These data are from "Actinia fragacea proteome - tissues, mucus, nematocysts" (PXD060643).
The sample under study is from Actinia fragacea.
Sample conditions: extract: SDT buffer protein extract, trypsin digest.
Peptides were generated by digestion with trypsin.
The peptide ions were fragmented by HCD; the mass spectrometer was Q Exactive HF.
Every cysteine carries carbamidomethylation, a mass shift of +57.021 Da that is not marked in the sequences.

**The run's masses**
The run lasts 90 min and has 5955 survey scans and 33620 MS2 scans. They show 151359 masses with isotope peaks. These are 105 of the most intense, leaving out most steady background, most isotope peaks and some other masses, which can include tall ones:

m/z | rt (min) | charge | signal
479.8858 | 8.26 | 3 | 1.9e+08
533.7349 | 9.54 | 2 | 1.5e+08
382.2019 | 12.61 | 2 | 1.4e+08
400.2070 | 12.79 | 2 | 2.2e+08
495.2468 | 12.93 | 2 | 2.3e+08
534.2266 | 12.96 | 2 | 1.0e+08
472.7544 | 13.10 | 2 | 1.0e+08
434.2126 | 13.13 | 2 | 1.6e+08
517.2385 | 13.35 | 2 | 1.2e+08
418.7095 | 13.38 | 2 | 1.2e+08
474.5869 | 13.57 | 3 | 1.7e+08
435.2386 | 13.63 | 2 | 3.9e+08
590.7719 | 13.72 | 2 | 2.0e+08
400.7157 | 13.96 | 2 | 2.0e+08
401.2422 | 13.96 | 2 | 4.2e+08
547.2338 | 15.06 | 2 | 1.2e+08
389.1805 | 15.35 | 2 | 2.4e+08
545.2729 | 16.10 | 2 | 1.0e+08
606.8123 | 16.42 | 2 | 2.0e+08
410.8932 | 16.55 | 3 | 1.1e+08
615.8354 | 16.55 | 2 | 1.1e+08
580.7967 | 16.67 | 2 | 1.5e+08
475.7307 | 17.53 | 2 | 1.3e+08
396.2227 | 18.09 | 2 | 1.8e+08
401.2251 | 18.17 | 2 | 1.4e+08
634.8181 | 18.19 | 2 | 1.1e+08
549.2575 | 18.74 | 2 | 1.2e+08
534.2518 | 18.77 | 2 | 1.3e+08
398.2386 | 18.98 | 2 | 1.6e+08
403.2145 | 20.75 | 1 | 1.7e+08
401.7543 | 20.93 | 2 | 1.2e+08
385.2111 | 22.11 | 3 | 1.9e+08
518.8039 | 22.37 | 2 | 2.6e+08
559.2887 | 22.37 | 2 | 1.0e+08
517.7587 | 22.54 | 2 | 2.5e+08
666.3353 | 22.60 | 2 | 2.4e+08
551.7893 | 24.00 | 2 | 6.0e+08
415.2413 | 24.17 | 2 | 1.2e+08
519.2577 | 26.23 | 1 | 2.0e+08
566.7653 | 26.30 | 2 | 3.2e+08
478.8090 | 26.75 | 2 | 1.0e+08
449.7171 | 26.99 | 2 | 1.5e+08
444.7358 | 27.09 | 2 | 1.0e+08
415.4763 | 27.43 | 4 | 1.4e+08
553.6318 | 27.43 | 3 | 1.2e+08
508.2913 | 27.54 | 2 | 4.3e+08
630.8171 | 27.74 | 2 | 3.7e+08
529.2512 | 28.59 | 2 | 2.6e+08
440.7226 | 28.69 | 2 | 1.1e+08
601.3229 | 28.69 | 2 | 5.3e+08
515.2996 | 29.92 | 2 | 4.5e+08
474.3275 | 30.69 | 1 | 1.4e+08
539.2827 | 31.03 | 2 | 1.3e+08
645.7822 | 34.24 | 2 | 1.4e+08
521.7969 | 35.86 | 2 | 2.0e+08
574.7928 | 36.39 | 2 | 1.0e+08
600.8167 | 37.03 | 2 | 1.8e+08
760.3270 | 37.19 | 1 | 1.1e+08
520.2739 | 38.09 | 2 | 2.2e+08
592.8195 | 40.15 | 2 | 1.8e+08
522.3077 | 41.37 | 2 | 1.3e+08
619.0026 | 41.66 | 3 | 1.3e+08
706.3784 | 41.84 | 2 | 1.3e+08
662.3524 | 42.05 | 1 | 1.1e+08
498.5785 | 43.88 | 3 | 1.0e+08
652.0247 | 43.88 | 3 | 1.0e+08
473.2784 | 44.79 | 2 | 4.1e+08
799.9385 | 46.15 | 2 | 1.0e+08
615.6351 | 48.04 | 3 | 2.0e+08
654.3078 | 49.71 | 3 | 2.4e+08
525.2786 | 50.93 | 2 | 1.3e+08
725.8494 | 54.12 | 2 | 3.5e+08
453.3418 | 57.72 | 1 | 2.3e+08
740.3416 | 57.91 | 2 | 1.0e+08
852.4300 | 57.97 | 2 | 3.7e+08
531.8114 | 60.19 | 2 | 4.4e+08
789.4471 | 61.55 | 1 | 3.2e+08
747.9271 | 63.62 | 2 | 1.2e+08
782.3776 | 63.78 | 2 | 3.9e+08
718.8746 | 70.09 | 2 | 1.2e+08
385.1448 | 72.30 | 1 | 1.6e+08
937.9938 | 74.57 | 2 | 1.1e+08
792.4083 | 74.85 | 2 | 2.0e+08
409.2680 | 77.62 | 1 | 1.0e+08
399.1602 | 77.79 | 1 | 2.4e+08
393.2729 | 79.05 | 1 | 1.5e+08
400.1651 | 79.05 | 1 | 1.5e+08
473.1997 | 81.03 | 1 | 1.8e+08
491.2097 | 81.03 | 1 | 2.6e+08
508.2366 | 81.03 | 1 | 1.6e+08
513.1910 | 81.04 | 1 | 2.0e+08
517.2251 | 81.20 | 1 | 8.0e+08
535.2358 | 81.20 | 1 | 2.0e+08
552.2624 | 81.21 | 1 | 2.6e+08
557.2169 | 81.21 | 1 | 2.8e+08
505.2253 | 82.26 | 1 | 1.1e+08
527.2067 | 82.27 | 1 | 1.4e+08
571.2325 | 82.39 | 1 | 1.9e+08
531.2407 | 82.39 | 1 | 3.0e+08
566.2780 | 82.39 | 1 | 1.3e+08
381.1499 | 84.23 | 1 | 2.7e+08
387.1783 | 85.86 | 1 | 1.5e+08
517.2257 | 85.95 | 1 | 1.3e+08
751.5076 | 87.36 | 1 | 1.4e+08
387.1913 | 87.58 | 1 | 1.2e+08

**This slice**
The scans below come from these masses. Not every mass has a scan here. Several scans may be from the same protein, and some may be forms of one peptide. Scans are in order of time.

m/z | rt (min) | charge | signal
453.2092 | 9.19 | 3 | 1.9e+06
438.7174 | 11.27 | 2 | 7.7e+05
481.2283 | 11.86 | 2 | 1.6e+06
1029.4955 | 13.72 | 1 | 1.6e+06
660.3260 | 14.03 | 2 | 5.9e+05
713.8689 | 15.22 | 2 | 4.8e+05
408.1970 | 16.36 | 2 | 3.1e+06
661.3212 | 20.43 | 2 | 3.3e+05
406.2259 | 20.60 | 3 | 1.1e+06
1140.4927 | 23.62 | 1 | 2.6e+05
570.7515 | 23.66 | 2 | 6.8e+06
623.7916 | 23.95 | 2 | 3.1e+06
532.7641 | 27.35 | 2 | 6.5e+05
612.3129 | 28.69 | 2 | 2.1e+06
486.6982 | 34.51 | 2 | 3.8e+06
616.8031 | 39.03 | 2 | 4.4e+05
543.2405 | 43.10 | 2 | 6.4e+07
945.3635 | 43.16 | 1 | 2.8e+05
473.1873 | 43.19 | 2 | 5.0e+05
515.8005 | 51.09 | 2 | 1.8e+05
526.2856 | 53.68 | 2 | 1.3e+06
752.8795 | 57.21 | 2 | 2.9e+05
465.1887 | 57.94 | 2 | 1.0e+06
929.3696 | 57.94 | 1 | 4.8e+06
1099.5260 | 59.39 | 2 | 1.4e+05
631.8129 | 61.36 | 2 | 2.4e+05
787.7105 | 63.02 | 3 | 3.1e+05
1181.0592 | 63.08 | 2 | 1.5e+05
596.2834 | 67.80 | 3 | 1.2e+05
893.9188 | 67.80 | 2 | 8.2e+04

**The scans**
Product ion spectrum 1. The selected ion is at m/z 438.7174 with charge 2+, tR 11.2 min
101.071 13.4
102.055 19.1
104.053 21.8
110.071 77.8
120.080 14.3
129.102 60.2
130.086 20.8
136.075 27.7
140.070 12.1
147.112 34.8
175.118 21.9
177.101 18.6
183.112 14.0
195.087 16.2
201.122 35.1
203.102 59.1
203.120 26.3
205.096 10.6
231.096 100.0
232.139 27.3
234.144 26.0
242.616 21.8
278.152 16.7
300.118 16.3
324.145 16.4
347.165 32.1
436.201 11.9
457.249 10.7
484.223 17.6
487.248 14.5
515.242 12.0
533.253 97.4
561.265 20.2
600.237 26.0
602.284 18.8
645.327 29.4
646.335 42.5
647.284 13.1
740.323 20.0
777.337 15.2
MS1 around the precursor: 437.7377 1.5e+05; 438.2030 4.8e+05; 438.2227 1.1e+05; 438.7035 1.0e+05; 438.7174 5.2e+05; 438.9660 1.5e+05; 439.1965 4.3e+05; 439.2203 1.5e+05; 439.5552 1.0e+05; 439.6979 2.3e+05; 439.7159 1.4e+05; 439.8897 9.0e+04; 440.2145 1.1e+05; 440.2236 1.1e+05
Call: TEIPSDSK, probable, 95%
Source protein: Uncharacterized protein LOC116304415 (LOC116304415, A0A6P8IV47, Actinia tenebrosa)
Assignments: 231.10 -> b2, 533.25 -> y5, 129.10 -> y1-H2O, 203.10 -> a2, 646.34 -> y6, 147.11 -> y1, 234.14 -> y2, 130.09 -> y1-NH3, 102.06 -> imm(E), 300.12 -> internal PSD, 515.24 -> y5-H2O, 436.20 -> y4

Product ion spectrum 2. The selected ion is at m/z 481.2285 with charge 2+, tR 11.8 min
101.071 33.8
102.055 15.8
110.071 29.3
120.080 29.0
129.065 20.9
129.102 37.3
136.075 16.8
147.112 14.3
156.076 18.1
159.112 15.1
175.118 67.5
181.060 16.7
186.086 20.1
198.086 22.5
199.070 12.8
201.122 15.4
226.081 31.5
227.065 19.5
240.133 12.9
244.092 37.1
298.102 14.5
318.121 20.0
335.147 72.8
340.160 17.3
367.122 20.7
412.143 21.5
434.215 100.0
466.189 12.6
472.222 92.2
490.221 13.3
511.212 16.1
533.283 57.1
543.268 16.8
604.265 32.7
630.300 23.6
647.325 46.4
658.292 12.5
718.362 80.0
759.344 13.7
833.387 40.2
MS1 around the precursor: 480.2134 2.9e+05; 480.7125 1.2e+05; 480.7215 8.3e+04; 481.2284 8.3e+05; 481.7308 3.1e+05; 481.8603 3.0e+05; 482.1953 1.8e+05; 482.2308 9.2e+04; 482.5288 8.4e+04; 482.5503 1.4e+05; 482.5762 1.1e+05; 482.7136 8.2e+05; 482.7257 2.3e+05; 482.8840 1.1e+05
Call: QDANVVCR, secure, 99%
Source protein: Deleted in malignant brain tumors 1 protein-like (LOC116298126, A0A6P8IAT0, Actinia tenebrosa)
Assignments: 434.22 -> y3, 472.22 -> parent-H2O^2, 718.36 -> y6, 335.15 -> y2, 175.12 -> y1, 533.28 -> y4, 647.33 -> y5, 833.39 -> y7, 244.09 -> b2, 101.07 -> a1, 226.08 -> b2-H2O, 630.30 -> y5-NH3, 412.14 -> b4-NH3, 186.09 -> internal AN, 318.12 -> y2-NH3, 227.07 -> b2-NH3, 511.21 -> b5-NH3, 298.10 -> b3-NH3

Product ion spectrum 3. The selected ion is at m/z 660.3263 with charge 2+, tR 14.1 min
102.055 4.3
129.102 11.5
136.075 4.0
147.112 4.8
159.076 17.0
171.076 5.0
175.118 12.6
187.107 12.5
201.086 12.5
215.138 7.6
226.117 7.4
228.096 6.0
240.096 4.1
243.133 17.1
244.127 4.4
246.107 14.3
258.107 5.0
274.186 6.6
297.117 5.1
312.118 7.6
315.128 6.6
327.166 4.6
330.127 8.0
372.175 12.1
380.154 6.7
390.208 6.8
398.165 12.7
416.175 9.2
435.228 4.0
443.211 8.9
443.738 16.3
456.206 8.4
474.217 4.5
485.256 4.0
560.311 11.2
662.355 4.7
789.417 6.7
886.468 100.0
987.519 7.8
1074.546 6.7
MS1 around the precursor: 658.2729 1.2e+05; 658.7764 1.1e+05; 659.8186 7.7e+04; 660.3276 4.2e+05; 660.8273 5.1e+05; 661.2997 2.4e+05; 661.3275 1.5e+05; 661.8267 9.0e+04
Call: TGSSTPQTGLSQR, secure, 99%
Source protein: Dynactin subunit 2-B-like (LOC116301145, A0A6P8IH23, Actinia tenebrosa)
Assignments: 886.47 -> y8, 159.08 -> b2, 443.74 -> y8^2, 246.11 -> b3, 175.12 -> y1, 560.31 -> y5, 416.18 -> b5-H2O, 987.52 -> y9, 226.12 -> internal PQ, 390.21 -> y3, 789.42 -> y7, 1074.55 -> y10, 315.13 -> b4-H2O, 228.10 -> b3-H2O, 327.17 -> internal TPQ, 485.26 -> y9-H2O^2, 435.23 -> y8-NH3^2

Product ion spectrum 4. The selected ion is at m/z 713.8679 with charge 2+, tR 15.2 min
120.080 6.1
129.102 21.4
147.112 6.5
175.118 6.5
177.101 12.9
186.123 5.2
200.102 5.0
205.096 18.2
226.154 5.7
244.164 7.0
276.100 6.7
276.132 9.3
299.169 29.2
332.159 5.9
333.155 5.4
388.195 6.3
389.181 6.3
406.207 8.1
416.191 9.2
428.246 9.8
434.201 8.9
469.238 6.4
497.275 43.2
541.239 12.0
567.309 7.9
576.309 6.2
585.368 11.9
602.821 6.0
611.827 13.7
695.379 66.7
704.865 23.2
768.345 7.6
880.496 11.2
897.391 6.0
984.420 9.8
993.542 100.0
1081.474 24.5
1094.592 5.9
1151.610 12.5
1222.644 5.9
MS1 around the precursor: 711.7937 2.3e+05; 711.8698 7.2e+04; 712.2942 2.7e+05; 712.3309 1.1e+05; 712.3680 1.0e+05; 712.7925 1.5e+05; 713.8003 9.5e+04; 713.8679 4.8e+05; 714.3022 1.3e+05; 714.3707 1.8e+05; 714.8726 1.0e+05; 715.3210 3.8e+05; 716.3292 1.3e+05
Call: GFAGTP[+15.9949]GKP[+15.9949]GPVGPR, outside chance, 35%
Source protein: Collagen alpha-1(I) chain-like isoform X1 (LOC116299574, A0A6P8IAA5, Actinia tenebrosa), if the peptide is right
Assignments: 993.54 -> y10, 695.38 -> y7, 497.28 -> y10^2, 299.17 -> internal P[+15.9949]GK, 704.87 -> parent-H2O^2, 205.10 -> b2, 611.83 -> y13^2, 177.10 -> a2, 1151.61 -> y12, 880.50 -> y9, 276.13 -> b3, 416.19 -> b5-H2O, 434.20 -> b5, 406.21 -> a5, 567.31 -> y12-H2O^2, 175.12 -> y1, 469.24 -> internal P[+15.9949]GKP[+15.9949]G, 576.31 -> y12^2, 120.08 -> imm(F), 602.82 -> y13-H2O^2, 1222.64 -> y13, 1094.59 -> y11, 333.16 -> b4, 186.12 -> internal GK

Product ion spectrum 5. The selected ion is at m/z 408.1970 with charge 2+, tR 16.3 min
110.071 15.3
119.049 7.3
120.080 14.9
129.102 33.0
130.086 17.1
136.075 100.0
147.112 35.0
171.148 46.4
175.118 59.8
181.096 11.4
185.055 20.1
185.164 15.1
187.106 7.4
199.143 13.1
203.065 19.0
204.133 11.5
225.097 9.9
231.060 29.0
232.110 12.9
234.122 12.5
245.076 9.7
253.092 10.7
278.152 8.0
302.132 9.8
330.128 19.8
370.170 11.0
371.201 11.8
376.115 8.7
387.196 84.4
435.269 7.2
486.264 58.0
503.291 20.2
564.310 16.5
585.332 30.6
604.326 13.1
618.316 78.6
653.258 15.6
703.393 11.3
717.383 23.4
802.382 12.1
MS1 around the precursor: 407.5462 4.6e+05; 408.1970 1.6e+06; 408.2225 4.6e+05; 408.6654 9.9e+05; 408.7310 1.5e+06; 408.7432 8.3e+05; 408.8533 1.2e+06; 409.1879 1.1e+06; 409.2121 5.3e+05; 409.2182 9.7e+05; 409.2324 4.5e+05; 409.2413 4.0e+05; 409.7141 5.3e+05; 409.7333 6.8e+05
Call: DDVVPDR, probable, 95%
Source protein: Uncharacterized protein LOC116303925 (LOC116303925, A0A6P8IT01, Actinia tenebrosa)
Assignments: 387.20 -> y3, 175.12 -> y1, 486.26 -> y4, 585.33 -> y5, 231.06 -> b2, 330.13 -> b3, 203.07 -> a2, 370.17 -> y3-NH3, 302.13 -> a3

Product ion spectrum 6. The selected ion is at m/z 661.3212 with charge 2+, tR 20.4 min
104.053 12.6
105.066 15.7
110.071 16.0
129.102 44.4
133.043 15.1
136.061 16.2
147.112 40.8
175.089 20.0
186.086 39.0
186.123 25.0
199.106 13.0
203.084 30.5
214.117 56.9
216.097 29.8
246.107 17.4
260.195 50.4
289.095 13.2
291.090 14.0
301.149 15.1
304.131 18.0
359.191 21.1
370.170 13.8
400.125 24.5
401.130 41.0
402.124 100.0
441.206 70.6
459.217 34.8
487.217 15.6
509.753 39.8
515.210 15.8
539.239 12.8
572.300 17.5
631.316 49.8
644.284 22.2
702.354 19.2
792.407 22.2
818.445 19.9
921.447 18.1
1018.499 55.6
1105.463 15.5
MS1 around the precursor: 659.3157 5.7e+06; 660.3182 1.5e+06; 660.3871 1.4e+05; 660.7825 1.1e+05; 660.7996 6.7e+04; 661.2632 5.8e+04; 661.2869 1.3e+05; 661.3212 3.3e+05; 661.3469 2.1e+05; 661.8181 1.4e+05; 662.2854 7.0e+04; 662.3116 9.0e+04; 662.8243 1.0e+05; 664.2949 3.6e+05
Call: MATPETSQSEIK, probable, 90%
Source protein: Uncharacterized protein LOC116304415 (LOC116304415, A0A6P8IV47, Actinia tenebrosa)
Assignments: 1018.50 -> y9, 260.20 -> y2, 129.10 -> y1-H2O, 147.11 -> y1, 509.75 -> y9^2, 203.08 -> b2, 792.41 -> y7, 175.09 -> a2, 921.45 -> y8, 304.13 -> b3, 104.05 -> imm(M)

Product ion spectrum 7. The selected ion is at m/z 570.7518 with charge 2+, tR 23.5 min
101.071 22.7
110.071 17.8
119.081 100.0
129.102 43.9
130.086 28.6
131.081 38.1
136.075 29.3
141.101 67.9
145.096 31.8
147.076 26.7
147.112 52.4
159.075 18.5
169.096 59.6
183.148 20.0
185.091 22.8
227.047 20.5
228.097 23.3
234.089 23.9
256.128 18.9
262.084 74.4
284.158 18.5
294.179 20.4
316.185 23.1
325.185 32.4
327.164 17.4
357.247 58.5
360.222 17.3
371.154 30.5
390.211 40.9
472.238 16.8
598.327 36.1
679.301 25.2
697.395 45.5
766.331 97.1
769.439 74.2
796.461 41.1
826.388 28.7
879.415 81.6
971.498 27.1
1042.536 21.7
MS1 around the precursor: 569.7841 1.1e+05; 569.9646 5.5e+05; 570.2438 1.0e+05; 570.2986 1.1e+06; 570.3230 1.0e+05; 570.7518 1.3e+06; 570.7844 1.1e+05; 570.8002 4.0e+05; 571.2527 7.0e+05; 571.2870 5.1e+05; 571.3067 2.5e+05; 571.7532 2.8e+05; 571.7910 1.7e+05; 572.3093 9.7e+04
Call: TCLSSSDGWK, secure, 99%
Source protein: Uncharacterized protein LOC116303925 (LOC116303925, A0A6P8IT01, Actinia tenebrosa)
Assignments: 766.33 -> y7, 879.42 -> y8, 262.08 -> b2, 147.11 -> y1, 129.10 -> y1-H2O, 390.21 -> y3, 130.09 -> y1-NH3, 679.30 -> y6, 234.09 -> a2

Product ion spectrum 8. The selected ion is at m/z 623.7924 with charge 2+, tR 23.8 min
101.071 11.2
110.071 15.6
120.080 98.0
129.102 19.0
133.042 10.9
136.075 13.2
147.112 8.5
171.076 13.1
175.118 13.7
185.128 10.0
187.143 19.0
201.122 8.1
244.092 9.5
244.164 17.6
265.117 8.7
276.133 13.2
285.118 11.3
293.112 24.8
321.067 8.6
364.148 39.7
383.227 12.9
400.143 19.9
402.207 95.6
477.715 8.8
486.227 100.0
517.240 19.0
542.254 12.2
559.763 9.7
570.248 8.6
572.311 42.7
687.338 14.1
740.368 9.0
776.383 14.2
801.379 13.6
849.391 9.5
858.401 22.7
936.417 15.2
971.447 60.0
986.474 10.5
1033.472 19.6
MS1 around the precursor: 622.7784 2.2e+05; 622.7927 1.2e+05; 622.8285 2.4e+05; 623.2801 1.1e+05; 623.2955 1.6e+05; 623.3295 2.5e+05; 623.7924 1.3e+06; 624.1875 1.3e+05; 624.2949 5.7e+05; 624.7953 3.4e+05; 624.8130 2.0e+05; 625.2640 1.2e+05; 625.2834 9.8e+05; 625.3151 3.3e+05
Call: AGFP[+15.9949]GNDGIP[+15.9949]GGR, favoured, 75%
Source protein: Collagen alpha-1(I) chain-like isoform X1 (LOC116299574, A0A6P8IAA5, Actinia tenebrosa), if the peptide is right
Assignments: 486.23 -> y10^2, 120.08 -> imm(F), 402.21 -> y4, 971.45 -> y10, 572.31 -> y6, 858.40 -> y9, 400.14 -> internal P[+15.9949]GND, 687.34 -> y7, 175.12 -> y1, 801.38 -> y8, 276.13 -> b3, 171.08 -> internal P[+15.9949]G, 285.12 -> internal P[+15.9949]GN, 101.07 -> a2, 559.76 -> y11^2, 477.72 -> y10-NH3^2, 570.25 -> internal P[+15.9949]GNDGI

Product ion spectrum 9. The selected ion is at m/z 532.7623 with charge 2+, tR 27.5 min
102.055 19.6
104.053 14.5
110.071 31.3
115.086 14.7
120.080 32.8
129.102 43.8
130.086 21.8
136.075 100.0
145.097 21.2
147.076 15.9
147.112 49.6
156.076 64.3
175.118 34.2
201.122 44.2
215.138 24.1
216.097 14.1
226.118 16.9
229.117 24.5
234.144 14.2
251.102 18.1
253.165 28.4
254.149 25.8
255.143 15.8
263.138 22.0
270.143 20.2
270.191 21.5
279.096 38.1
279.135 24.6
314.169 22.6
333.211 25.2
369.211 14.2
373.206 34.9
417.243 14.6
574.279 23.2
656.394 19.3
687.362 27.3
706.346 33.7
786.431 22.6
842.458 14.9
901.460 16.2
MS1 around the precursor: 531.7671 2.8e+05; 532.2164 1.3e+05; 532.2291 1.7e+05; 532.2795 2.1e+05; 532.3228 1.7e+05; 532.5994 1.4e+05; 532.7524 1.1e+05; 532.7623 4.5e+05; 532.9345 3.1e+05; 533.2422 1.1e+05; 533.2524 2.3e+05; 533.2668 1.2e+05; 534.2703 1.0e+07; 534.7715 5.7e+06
Call: YDVLSNPEK, secure, 99%
Source protein: DnaJ homolog subfamily A member 2-like (LOC116301870, A0A6P8IJI2, Actinia tenebrosa)
Assignments: 136.08 -> imm(Y), 147.11 -> y1, 129.10 -> y1-H2O, 279.10 -> b2, 373.21 -> y3, 687.36 -> y6, 574.28 -> y5, 786.43 -> y7, 130.09 -> y1-NH3, 102.06 -> imm(E), 251.10 -> a2, 901.46 -> y8

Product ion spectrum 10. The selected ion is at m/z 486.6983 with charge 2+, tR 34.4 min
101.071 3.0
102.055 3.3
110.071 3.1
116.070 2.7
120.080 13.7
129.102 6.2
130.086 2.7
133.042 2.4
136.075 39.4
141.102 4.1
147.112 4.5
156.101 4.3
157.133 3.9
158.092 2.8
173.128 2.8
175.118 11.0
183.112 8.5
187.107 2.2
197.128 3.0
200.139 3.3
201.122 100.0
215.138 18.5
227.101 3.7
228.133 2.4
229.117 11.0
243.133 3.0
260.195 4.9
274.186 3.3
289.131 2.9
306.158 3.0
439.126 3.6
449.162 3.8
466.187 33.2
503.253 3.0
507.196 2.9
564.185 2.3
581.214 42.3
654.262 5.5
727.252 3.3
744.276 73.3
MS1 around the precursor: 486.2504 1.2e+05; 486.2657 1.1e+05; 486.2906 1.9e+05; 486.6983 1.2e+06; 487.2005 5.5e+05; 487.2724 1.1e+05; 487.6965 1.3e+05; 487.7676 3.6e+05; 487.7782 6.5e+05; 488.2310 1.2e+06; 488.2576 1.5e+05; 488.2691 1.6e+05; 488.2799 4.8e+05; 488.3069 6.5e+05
Call: DLYDCMR, secure, 99%
Source protein: Uncharacterized protein LOC116303925 (LOC116303925, A0A6P8IT01, Actinia tenebrosa)
Assignments: 201.12 -> a2, 744.28 -> y5, 581.21 -> y4, 136.08 -> imm(Y), 466.19 -> y3, 229.12 -> b2, 175.12 -> y1, 449.16 -> y3-NH3, 439.13 -> internal YDC, 727.25 -> y5-NH3, 306.16 -> y2, 289.13 -> y2-NH3, 158.09 -> y1-NH3, 133.04 -> imm(C(cam)), 564.19 -> y4-NH3

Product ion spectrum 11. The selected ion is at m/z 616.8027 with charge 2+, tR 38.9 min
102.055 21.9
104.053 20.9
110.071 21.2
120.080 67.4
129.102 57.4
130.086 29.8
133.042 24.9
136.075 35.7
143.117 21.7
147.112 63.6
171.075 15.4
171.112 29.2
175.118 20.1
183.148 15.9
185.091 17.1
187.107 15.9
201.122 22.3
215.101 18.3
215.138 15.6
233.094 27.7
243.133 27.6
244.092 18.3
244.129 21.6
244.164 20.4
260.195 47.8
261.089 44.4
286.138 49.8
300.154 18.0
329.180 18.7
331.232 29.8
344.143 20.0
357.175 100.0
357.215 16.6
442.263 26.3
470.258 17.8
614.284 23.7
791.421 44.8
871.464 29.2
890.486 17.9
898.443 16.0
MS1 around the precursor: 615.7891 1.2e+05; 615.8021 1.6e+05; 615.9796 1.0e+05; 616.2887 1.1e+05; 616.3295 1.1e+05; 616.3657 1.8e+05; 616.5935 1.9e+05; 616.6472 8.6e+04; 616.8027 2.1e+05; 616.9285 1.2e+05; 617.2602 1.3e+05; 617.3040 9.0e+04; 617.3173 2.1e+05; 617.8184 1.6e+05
Call: METPANLMTPK, favoured, 65%
Source protein: Cytosol aminopeptidase (LOC116296827, A0A6P8I6X4, Actinia tenebrosa), if the peptide is right
Assignments: 147.11 -> y1, 129.10 -> y1-H2O, 261.09 -> b2, 130.09 -> y1-NH3, 871.46 -> y8, 233.09 -> a2, 102.06 -> imm(E), 104.05 -> imm(M), 244.16 -> y2

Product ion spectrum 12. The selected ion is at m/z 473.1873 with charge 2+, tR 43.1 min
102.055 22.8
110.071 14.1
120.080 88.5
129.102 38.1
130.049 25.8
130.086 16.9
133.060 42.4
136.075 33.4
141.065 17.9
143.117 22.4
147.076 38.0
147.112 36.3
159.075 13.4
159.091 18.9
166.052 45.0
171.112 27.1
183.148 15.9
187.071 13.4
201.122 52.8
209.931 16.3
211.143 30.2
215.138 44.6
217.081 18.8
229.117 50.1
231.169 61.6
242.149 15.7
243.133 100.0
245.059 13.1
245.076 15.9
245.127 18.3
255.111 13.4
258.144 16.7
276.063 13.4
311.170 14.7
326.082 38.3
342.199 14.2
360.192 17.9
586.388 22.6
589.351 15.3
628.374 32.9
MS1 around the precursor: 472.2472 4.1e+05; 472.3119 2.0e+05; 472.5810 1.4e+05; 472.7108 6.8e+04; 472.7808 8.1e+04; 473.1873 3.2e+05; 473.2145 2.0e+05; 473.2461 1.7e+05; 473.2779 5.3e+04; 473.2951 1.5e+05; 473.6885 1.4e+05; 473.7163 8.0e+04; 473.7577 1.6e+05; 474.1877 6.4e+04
Call: IDLYDCM[+15.9949], probable, 95%
Source protein: Uncharacterized protein LOC116303925 (LOC116303925, A0A6P8IT01, Actinia tenebrosa)
Assignments: 201.12 -> a2, 229.12 -> b2, 166.05 -> y1, 326.08 -> y2, 136.08 -> imm(Y), 102.06 -> y1-CH4SO, 342.20 -> b3

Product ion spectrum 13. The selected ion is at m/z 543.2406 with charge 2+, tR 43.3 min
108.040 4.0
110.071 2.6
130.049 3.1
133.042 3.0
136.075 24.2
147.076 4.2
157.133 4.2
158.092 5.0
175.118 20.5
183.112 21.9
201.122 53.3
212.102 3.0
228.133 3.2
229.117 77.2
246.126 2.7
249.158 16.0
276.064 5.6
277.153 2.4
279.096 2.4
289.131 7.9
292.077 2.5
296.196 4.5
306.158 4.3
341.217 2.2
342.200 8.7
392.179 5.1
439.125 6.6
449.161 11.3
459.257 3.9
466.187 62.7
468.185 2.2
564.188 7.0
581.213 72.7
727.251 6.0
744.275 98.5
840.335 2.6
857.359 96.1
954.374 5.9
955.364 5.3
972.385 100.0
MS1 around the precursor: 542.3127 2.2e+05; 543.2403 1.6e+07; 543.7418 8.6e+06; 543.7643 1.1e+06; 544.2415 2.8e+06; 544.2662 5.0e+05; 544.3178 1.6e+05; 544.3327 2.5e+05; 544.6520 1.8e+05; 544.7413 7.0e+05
Against scan 10, the neutral mass is about 113.08 Da heavier. Recurring here: scan 10's y1, y2, y3, y4 and y5. Shifted by that mass: that scan's b2 to 342.20 (b3 here).
Call: IDLYDCMR, secure, 99%
Source protein: Uncharacterized protein LOC116303925 (LOC116303925, A0A6P8IT01, Actinia tenebrosa)
Assignments: 972.39 -> y7, 744.28 -> y5, 857.36 -> y6, 229.12 -> b2, 581.21 -> y4, 466.19 -> y3, 201.12 -> a2, 136.08 -> imm(Y), 175.12 -> y1, 249.16 -> internal LY-CO, 449.16 -> y3-NH3, 342.20 -> b3, 289.13 -> y2-NH3, 564.19 -> y4-NH3, 439.13 -> internal YDC, 727.25 -> y5-NH3, 954.37 -> y7-H2O, 276.06 -> internal DC, 955.36 -> y7-NH3, 392.18 -> internal DLY, 158.09 -> y1-NH3, 306.16 -> y2, 133.04 -> imm(C(cam)), 840.34 -> y6-NH3, 292.08 -> internal CM, 277.15 -> internal LY, 279.10 -> internal YD

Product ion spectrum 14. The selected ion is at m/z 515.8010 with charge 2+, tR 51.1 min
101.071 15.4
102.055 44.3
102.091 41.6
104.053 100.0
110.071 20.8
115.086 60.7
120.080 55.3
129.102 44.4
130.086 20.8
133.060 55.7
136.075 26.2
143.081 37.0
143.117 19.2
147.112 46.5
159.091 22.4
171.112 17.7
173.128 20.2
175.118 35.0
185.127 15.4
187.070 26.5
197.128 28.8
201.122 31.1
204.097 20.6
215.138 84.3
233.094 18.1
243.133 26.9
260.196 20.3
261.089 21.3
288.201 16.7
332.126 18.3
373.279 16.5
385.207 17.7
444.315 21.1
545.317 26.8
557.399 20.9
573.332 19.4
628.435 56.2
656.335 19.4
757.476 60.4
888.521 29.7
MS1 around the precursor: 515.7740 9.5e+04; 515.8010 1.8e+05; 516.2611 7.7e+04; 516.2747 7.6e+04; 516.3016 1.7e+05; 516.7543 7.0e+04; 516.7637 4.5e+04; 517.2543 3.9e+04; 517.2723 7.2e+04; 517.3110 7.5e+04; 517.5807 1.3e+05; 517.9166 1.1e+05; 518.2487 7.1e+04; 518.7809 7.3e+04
Call: AAMEAIALLK, secure, 99%
Source protein: Cytosol aminopeptidase (LOC116296827, A0A6P8I6X4, Actinia tenebrosa)
Assignments: 104.05 -> imm(M), 115.09 -> a2, 757.48 -> y7, 628.44 -> y6, 147.11 -> y1, 129.10 -> y1-H2O, 102.06 -> imm(E), 143.08 -> b2, 888.52 -> y8, 444.32 -> y4, 557.40 -> y5, 130.09 -> y1-NH3, 260.20 -> y2, 332.13 -> internal AME, 385.21 -> internal EAIA, 373.28 -> y3

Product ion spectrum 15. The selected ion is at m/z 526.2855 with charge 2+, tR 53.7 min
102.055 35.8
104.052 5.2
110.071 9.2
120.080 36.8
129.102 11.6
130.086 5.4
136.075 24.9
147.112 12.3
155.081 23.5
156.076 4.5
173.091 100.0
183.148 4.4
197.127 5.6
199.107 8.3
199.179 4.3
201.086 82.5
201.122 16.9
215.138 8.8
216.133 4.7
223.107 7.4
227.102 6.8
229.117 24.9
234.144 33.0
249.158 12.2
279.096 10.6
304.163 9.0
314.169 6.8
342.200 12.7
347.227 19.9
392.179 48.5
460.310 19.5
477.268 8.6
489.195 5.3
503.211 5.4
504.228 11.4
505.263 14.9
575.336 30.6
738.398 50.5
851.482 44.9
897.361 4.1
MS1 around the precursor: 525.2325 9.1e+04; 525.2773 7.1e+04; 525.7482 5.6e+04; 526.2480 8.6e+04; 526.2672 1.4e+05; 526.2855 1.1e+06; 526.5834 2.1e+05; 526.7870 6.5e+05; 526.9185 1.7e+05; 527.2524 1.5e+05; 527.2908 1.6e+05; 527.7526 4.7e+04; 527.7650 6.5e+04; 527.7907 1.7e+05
Call: AELYDLLSK, secure, 99%
Source protein: Dynactin subunit 2-B-like (LOC116301145, A0A6P8IH23, Actinia tenebrosa)
Assignments: 173.09 -> a2, 201.09 -> b2, 738.40 -> y6, 392.18 -> internal LYD, 851.48 -> y7, 102.06 -> imm(E), 234.14 -> y2, 575.34 -> y5, 136.08 -> imm(Y), 229.12 -> internal DL, 347.23 -> y3, 460.31 -> y4, 201.12 -> internal LS, 505.26 -> internal LYDL, 342.20 -> internal DLL, 147.11 -> y1, 129.10 -> y1-H2O, 279.10 -> internal YD, 314.17 -> b3, 130.09 -> y1-NH3, 216.13 -> y2-H2O

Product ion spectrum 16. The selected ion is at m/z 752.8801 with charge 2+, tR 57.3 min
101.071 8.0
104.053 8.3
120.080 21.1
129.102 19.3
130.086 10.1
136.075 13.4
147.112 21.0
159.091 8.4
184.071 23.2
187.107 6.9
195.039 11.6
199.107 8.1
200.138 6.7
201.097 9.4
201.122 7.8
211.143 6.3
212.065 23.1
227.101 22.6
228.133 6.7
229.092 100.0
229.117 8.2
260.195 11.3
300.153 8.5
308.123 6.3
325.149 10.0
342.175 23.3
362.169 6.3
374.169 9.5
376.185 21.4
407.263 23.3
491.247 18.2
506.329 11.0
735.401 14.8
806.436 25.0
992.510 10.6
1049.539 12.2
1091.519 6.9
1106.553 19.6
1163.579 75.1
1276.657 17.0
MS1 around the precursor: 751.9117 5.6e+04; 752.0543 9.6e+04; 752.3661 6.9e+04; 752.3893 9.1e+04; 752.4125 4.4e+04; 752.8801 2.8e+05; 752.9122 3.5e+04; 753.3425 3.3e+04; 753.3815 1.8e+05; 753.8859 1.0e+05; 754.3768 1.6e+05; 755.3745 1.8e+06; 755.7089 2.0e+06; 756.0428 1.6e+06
Call: NNLGGGWANDVFIK, secure, 99%
Source protein: Uncharacterized protein LOC116302554 (LOC116302554, A0A6P8IME2, Actinia tenebrosa)
Assignments: 229.09 -> b2, 1163.58 -> y11, 806.44 -> y7, 407.26 -> y3, 342.18 -> b3, 212.07 -> b2-NH3, 120.08 -> imm(F), 147.11 -> y1, 1106.55 -> y10, 129.10 -> y1-H2O, 1276.66 -> y12, 735.40 -> y6, 1049.54 -> y9, 260.20 -> y2, 506.33 -> y4, 992.51 -> y8, 130.09 -> y1-NH3, 325.15 -> b3-NH3, 201.10 -> a2, 159.09 -> imm(W), 200.14 -> internal NL-CO, 228.13 -> internal NL, 362.17 -> internal DVF

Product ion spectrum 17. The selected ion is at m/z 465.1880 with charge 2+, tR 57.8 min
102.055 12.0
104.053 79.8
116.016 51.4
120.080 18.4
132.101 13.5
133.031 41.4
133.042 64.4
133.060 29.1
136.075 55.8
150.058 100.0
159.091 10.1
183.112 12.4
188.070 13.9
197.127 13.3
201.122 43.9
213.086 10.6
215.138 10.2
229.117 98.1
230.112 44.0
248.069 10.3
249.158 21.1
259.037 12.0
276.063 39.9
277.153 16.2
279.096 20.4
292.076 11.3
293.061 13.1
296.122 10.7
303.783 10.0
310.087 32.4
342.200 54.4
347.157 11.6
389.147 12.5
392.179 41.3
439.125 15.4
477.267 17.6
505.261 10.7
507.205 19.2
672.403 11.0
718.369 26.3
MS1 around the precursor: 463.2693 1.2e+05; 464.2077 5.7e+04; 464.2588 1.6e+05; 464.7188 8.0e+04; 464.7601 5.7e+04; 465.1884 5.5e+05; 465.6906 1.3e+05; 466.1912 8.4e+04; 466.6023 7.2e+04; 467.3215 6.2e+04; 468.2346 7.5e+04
Against scan 12, the neutral mass is about 16.00 Da lighter. The peaks in common include that scan's b2 and b3. Moved by the same mass: scan 12's y1 to 150.06, y2 to 310.09.
Call: IDLYDCM, secure, 98%
Source protein: Uncharacterized protein LOC116303925 (LOC116303925, A0A6P8IT01, Actinia tenebrosa)
Assignments: 150.06 -> y1, 229.12 -> b2, 104.05 -> imm(M), 133.04 -> imm(C(cam)), 136.08 -> imm(Y), 342.20 -> b3, 201.12 -> a2, 392.18 -> internal DLY, 276.06 -> internal DC, 310.09 -> y2, 249.16 -> internal LY-CO, 279.10 -> internal YD, 507.21 -> internal DLYD, 477.27 -> a4, 277.15 -> internal LY, 439.13 -> internal YDC, 292.08 -> y2-H2O, 505.26 -> b4, 248.07 -> internal DC-CO

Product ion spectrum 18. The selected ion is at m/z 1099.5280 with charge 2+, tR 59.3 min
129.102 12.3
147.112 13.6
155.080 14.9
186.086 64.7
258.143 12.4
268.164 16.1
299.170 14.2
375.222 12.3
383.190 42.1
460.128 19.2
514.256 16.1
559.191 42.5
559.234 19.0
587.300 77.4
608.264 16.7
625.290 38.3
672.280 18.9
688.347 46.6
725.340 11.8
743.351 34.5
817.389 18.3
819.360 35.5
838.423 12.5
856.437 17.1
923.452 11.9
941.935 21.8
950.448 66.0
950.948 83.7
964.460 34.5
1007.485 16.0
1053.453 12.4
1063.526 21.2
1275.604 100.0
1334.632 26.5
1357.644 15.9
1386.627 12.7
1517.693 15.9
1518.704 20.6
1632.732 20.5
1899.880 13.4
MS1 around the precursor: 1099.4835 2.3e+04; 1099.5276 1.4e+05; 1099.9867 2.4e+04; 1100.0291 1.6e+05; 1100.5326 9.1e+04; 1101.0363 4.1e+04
Call: ANLPGIDNQPDVFETPDVEK, secure, 99%
Source protein: Dynactin subunit 2-B-like (LOC116301145, A0A6P8IH23, Actinia tenebrosa)
Assignments: 1275.60 -> y11, 950.95 -> y17^2 13C, 587.30 -> y5, 950.45 -> y17^2, 186.09 -> b2, 688.35 -> y6, 383.19 -> internal PGID, 625.29 -> internal PGIDNQ, 964.46 -> y8, 941.94 -> y17-NH3^2, 1063.53 -> y9, 1518.70 -> y13 13C, 1632.73 -> y14, 817.39 -> y7, 268.16 -> internal LPG, 1517.69 -> y13, 155.08 -> internal PG, 299.17 -> b3, 147.11 -> y1, 1899.88 -> y17, 1386.63 -> y12-NH3, 258.14 -> y2-H2O, 129.10 -> y1-H2O, 375.22 -> y3, 923.45 -> b9

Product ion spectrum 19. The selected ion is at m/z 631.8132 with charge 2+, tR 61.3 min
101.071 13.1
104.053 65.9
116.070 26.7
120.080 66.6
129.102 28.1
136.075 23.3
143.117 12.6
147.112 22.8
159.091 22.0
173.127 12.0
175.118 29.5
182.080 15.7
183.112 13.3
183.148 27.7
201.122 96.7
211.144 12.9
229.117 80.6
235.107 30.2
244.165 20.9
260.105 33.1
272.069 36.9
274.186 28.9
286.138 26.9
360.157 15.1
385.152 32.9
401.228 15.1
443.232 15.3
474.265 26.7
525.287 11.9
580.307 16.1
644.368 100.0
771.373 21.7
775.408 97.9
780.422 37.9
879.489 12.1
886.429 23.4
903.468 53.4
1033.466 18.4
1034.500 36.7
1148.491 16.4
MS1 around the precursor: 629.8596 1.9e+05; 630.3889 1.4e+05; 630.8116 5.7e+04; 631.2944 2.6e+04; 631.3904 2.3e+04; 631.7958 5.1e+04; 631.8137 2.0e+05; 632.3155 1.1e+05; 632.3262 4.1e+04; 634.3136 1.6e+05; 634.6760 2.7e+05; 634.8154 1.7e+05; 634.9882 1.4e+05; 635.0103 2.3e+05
Call: DLMQMGLAEVR, secure, 99%
Source protein: Phospholipase D3-like (LOC116287953, A0A6P8H4Z5, Actinia tenebrosa)
Assignments: 644.37 -> y6, 775.41 -> y7, 201.12 -> a2, 229.12 -> b2, 104.05 -> imm(M), 903.47 -> y8, 1034.50 -> y9, 260.11 -> internal MQ, 175.12 -> y1, 274.19 -> y2, 474.27 -> y4, 443.23 -> y8-H2O^2, 360.16 -> b3, 101.07 -> imm(Q)

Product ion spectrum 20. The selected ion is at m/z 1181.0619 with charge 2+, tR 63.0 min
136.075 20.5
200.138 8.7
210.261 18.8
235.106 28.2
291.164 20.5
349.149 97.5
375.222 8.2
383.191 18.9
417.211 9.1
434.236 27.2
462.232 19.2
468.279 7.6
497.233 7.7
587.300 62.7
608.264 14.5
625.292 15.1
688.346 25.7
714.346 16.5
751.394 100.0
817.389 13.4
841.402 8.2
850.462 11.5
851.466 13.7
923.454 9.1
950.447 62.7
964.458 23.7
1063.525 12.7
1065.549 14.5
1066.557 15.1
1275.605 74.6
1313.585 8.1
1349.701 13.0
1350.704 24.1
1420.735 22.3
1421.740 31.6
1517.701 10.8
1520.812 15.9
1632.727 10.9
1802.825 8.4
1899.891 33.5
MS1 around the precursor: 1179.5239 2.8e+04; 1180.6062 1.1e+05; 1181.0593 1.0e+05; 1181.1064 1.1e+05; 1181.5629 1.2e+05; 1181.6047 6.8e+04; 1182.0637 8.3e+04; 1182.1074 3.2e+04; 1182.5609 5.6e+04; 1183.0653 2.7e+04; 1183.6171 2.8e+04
Relative to scan 18, the neutral mass is about 163.07 Da heavier. Shared peaks include scan 18's y7, y8, y9, y11, y13, y14, y17 and y17^2. Shifted by that mass: scan 18's b2 to 349.15 (b3 here), b3 to 462.23 (b4 here).
Call: YANLPGIDNQPDVFETPDVEK, secure, 99%
Source protein: Dynactin subunit 2-B-like (LOC116301145, A0A6P8IH23, Actinia tenebrosa)
Assignments: 349.15 -> b3, 1275.61 -> y11, 587.30 -> y5, 950.45 -> y17^2, 1899.89 -> y17, 235.11 -> b2, 434.24 -> a4, 688.35 -> y6, 964.46 -> y8, 136.08 -> imm(Y), 462.23 -> b4, 383.19 -> internal PGID, 625.29 -> internal PGIDNQ, 817.39 -> y7, 1063.53 -> y9, 1632.73 -> y14, 1517.70 -> y13, 1802.83 -> y16, 375.22 -> y3, 497.23 -> internal PGIDN

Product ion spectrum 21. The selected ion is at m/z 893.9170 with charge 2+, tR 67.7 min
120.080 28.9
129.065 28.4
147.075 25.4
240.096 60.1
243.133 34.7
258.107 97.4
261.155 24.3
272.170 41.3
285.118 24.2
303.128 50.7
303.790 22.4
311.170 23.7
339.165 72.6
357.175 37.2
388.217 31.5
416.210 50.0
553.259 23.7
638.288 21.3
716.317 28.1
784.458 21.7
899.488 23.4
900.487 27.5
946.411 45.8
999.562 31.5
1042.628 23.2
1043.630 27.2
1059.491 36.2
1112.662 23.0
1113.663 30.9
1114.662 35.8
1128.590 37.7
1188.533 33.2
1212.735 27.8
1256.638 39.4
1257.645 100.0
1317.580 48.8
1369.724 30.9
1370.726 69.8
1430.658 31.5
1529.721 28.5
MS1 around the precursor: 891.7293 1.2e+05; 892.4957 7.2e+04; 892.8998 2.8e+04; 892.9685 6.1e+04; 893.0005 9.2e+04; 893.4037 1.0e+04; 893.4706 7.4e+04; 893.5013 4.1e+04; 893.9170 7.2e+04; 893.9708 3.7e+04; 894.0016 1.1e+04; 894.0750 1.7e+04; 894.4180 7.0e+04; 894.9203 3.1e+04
Call: EQVLEELTEYYENK, secure, 99%
Source protein: Cilia- and flagella-associated protein 57 (LOC116288863, A0A6P8H5E4, Actinia tenebrosa)
Assignments: 258.11 -> b2, 339.17 -> b3-H2O, 240.10 -> b2-H2O, 1317.58 -> y10, 946.41 -> y7, 357.18 -> b3, 1059.49 -> y8, 1188.53 -> y9, 1430.66 -> y11, 1529.72 -> y12, 716.32 -> y5, 261.16 -> y2, 553.26 -> y4

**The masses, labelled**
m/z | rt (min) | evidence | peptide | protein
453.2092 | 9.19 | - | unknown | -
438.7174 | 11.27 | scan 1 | TEIPSDSK | Uncharacterized protein LOC116304415 (A0A6P8IV47)
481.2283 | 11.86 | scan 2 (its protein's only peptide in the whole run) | QDANVVCR | Deleted in malignant brain tumors 1 protein-like (A0A6P8IAT0) (rests on one peptide)
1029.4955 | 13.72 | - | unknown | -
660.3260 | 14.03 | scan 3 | TGSSTPQTGLSQR | Dynactin subunit 2-B-like (A0A6P8IH23)
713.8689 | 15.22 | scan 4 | GFAGTP[+15.9949]GKP[+15.9949]GPVGPR (only a guess) | Collagen alpha-1(I) chain-like isoform X1 (A0A6P8IAA5), if the peptide is right
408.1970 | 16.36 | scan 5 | DDVVPDR | Uncharacterized protein LOC116303925 (A0A6P8IT01)
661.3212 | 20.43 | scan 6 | MATPETSQSEIK | Uncharacterized protein LOC116304415 (A0A6P8IV47)
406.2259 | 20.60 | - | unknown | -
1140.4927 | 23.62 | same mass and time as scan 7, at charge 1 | TCLSSSDGWK | Uncharacterized protein LOC116303925 (A0A6P8IT01)
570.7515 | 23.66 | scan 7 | TCLSSSDGWK | Uncharacterized protein LOC116303925 (A0A6P8IT01)
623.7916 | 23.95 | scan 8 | AGFP[+15.9949]GNDGIP[+15.9949]GGR (uncertain) | Collagen alpha-1(I) chain-like isoform X1 (A0A6P8IAA5), if the peptide is right
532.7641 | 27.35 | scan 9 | YDVLSNPEK | DnaJ homolog subfamily A member 2-like (A0A6P8IJI2)
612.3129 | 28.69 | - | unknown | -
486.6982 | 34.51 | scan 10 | DLYDCMR | Uncharacterized protein LOC116303925 (A0A6P8IT01)
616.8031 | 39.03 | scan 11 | METPANLMTPK (uncertain) | Cytosol aminopeptidase (A0A6P8I6X4), if the peptide is right
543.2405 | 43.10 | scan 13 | IDLYDCMR | Uncharacterized protein LOC116303925 (A0A6P8IT01)
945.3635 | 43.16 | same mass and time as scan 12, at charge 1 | IDLYDCM[+15.9949] | Uncharacterized protein LOC116303925 (A0A6P8IT01)
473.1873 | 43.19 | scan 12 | IDLYDCM[+15.9949] | Uncharacterized protein LOC116303925 (A0A6P8IT01)
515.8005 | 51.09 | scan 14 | AAMEAIALLK | Cytosol aminopeptidase (A0A6P8I6X4)
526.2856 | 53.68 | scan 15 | AELYDLLSK | Dynactin subunit 2-B-like (A0A6P8IH23)
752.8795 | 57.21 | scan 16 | NNLGGGWANDVFIK | Uncharacterized protein LOC116302554 (A0A6P8IME2)
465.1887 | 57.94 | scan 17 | IDLYDCM | Uncharacterized protein LOC116303925 (A0A6P8IT01)
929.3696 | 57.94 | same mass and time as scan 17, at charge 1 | IDLYDCM | Uncharacterized protein LOC116303925 (A0A6P8IT01)
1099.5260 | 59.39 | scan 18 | ANLPGIDNQPDVFETPDVEK | Dynactin subunit 2-B-like (A0A6P8IH23)
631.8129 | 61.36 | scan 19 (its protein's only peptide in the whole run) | DLMQMGLAEVR | Phospholipase D3-like (A0A6P8H4Z5) (rests on one peptide)
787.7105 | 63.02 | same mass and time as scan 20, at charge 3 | YANLPGIDNQPDVFETPDVEK | Dynactin subunit 2-B-like (A0A6P8IH23)
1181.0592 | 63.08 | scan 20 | YANLPGIDNQPDVFETPDVEK | Dynactin subunit 2-B-like (A0A6P8IH23)
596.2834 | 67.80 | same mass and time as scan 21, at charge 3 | EQVLEELTEYYENK | Cilia- and flagella-associated protein 57 (A0A6P8H5E4)
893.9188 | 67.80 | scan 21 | EQVLEELTEYYENK | Cilia- and flagella-associated protein 57 (A0A6P8H5E4)

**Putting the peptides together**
- Scans 1 and 6: 2 peptides of Uncharacterized protein LOC116304415 (LOC116304415, A0A6P8IV47, Actinia tenebrosa). These scans cover residues 258-265 and 876-887 of its 1391 residues.
- Scans 3, 15, 18 and 20: 4 peptides of Dynactin subunit 2-B-like (LOC116301145, A0A6P8IH23, Actinia tenebrosa). These scans cover residues 7-27, 165-177 and 309-317 of its 405 residues.
- Scans 5, 7, 10, 12, 13 and 17: 5 peptides of Uncharacterized protein LOC116303925 (LOC116303925, A0A6P8IT01, Actinia tenebrosa). These scans cover residues 45-52, 125-131 and 285-294 of its 313 residues.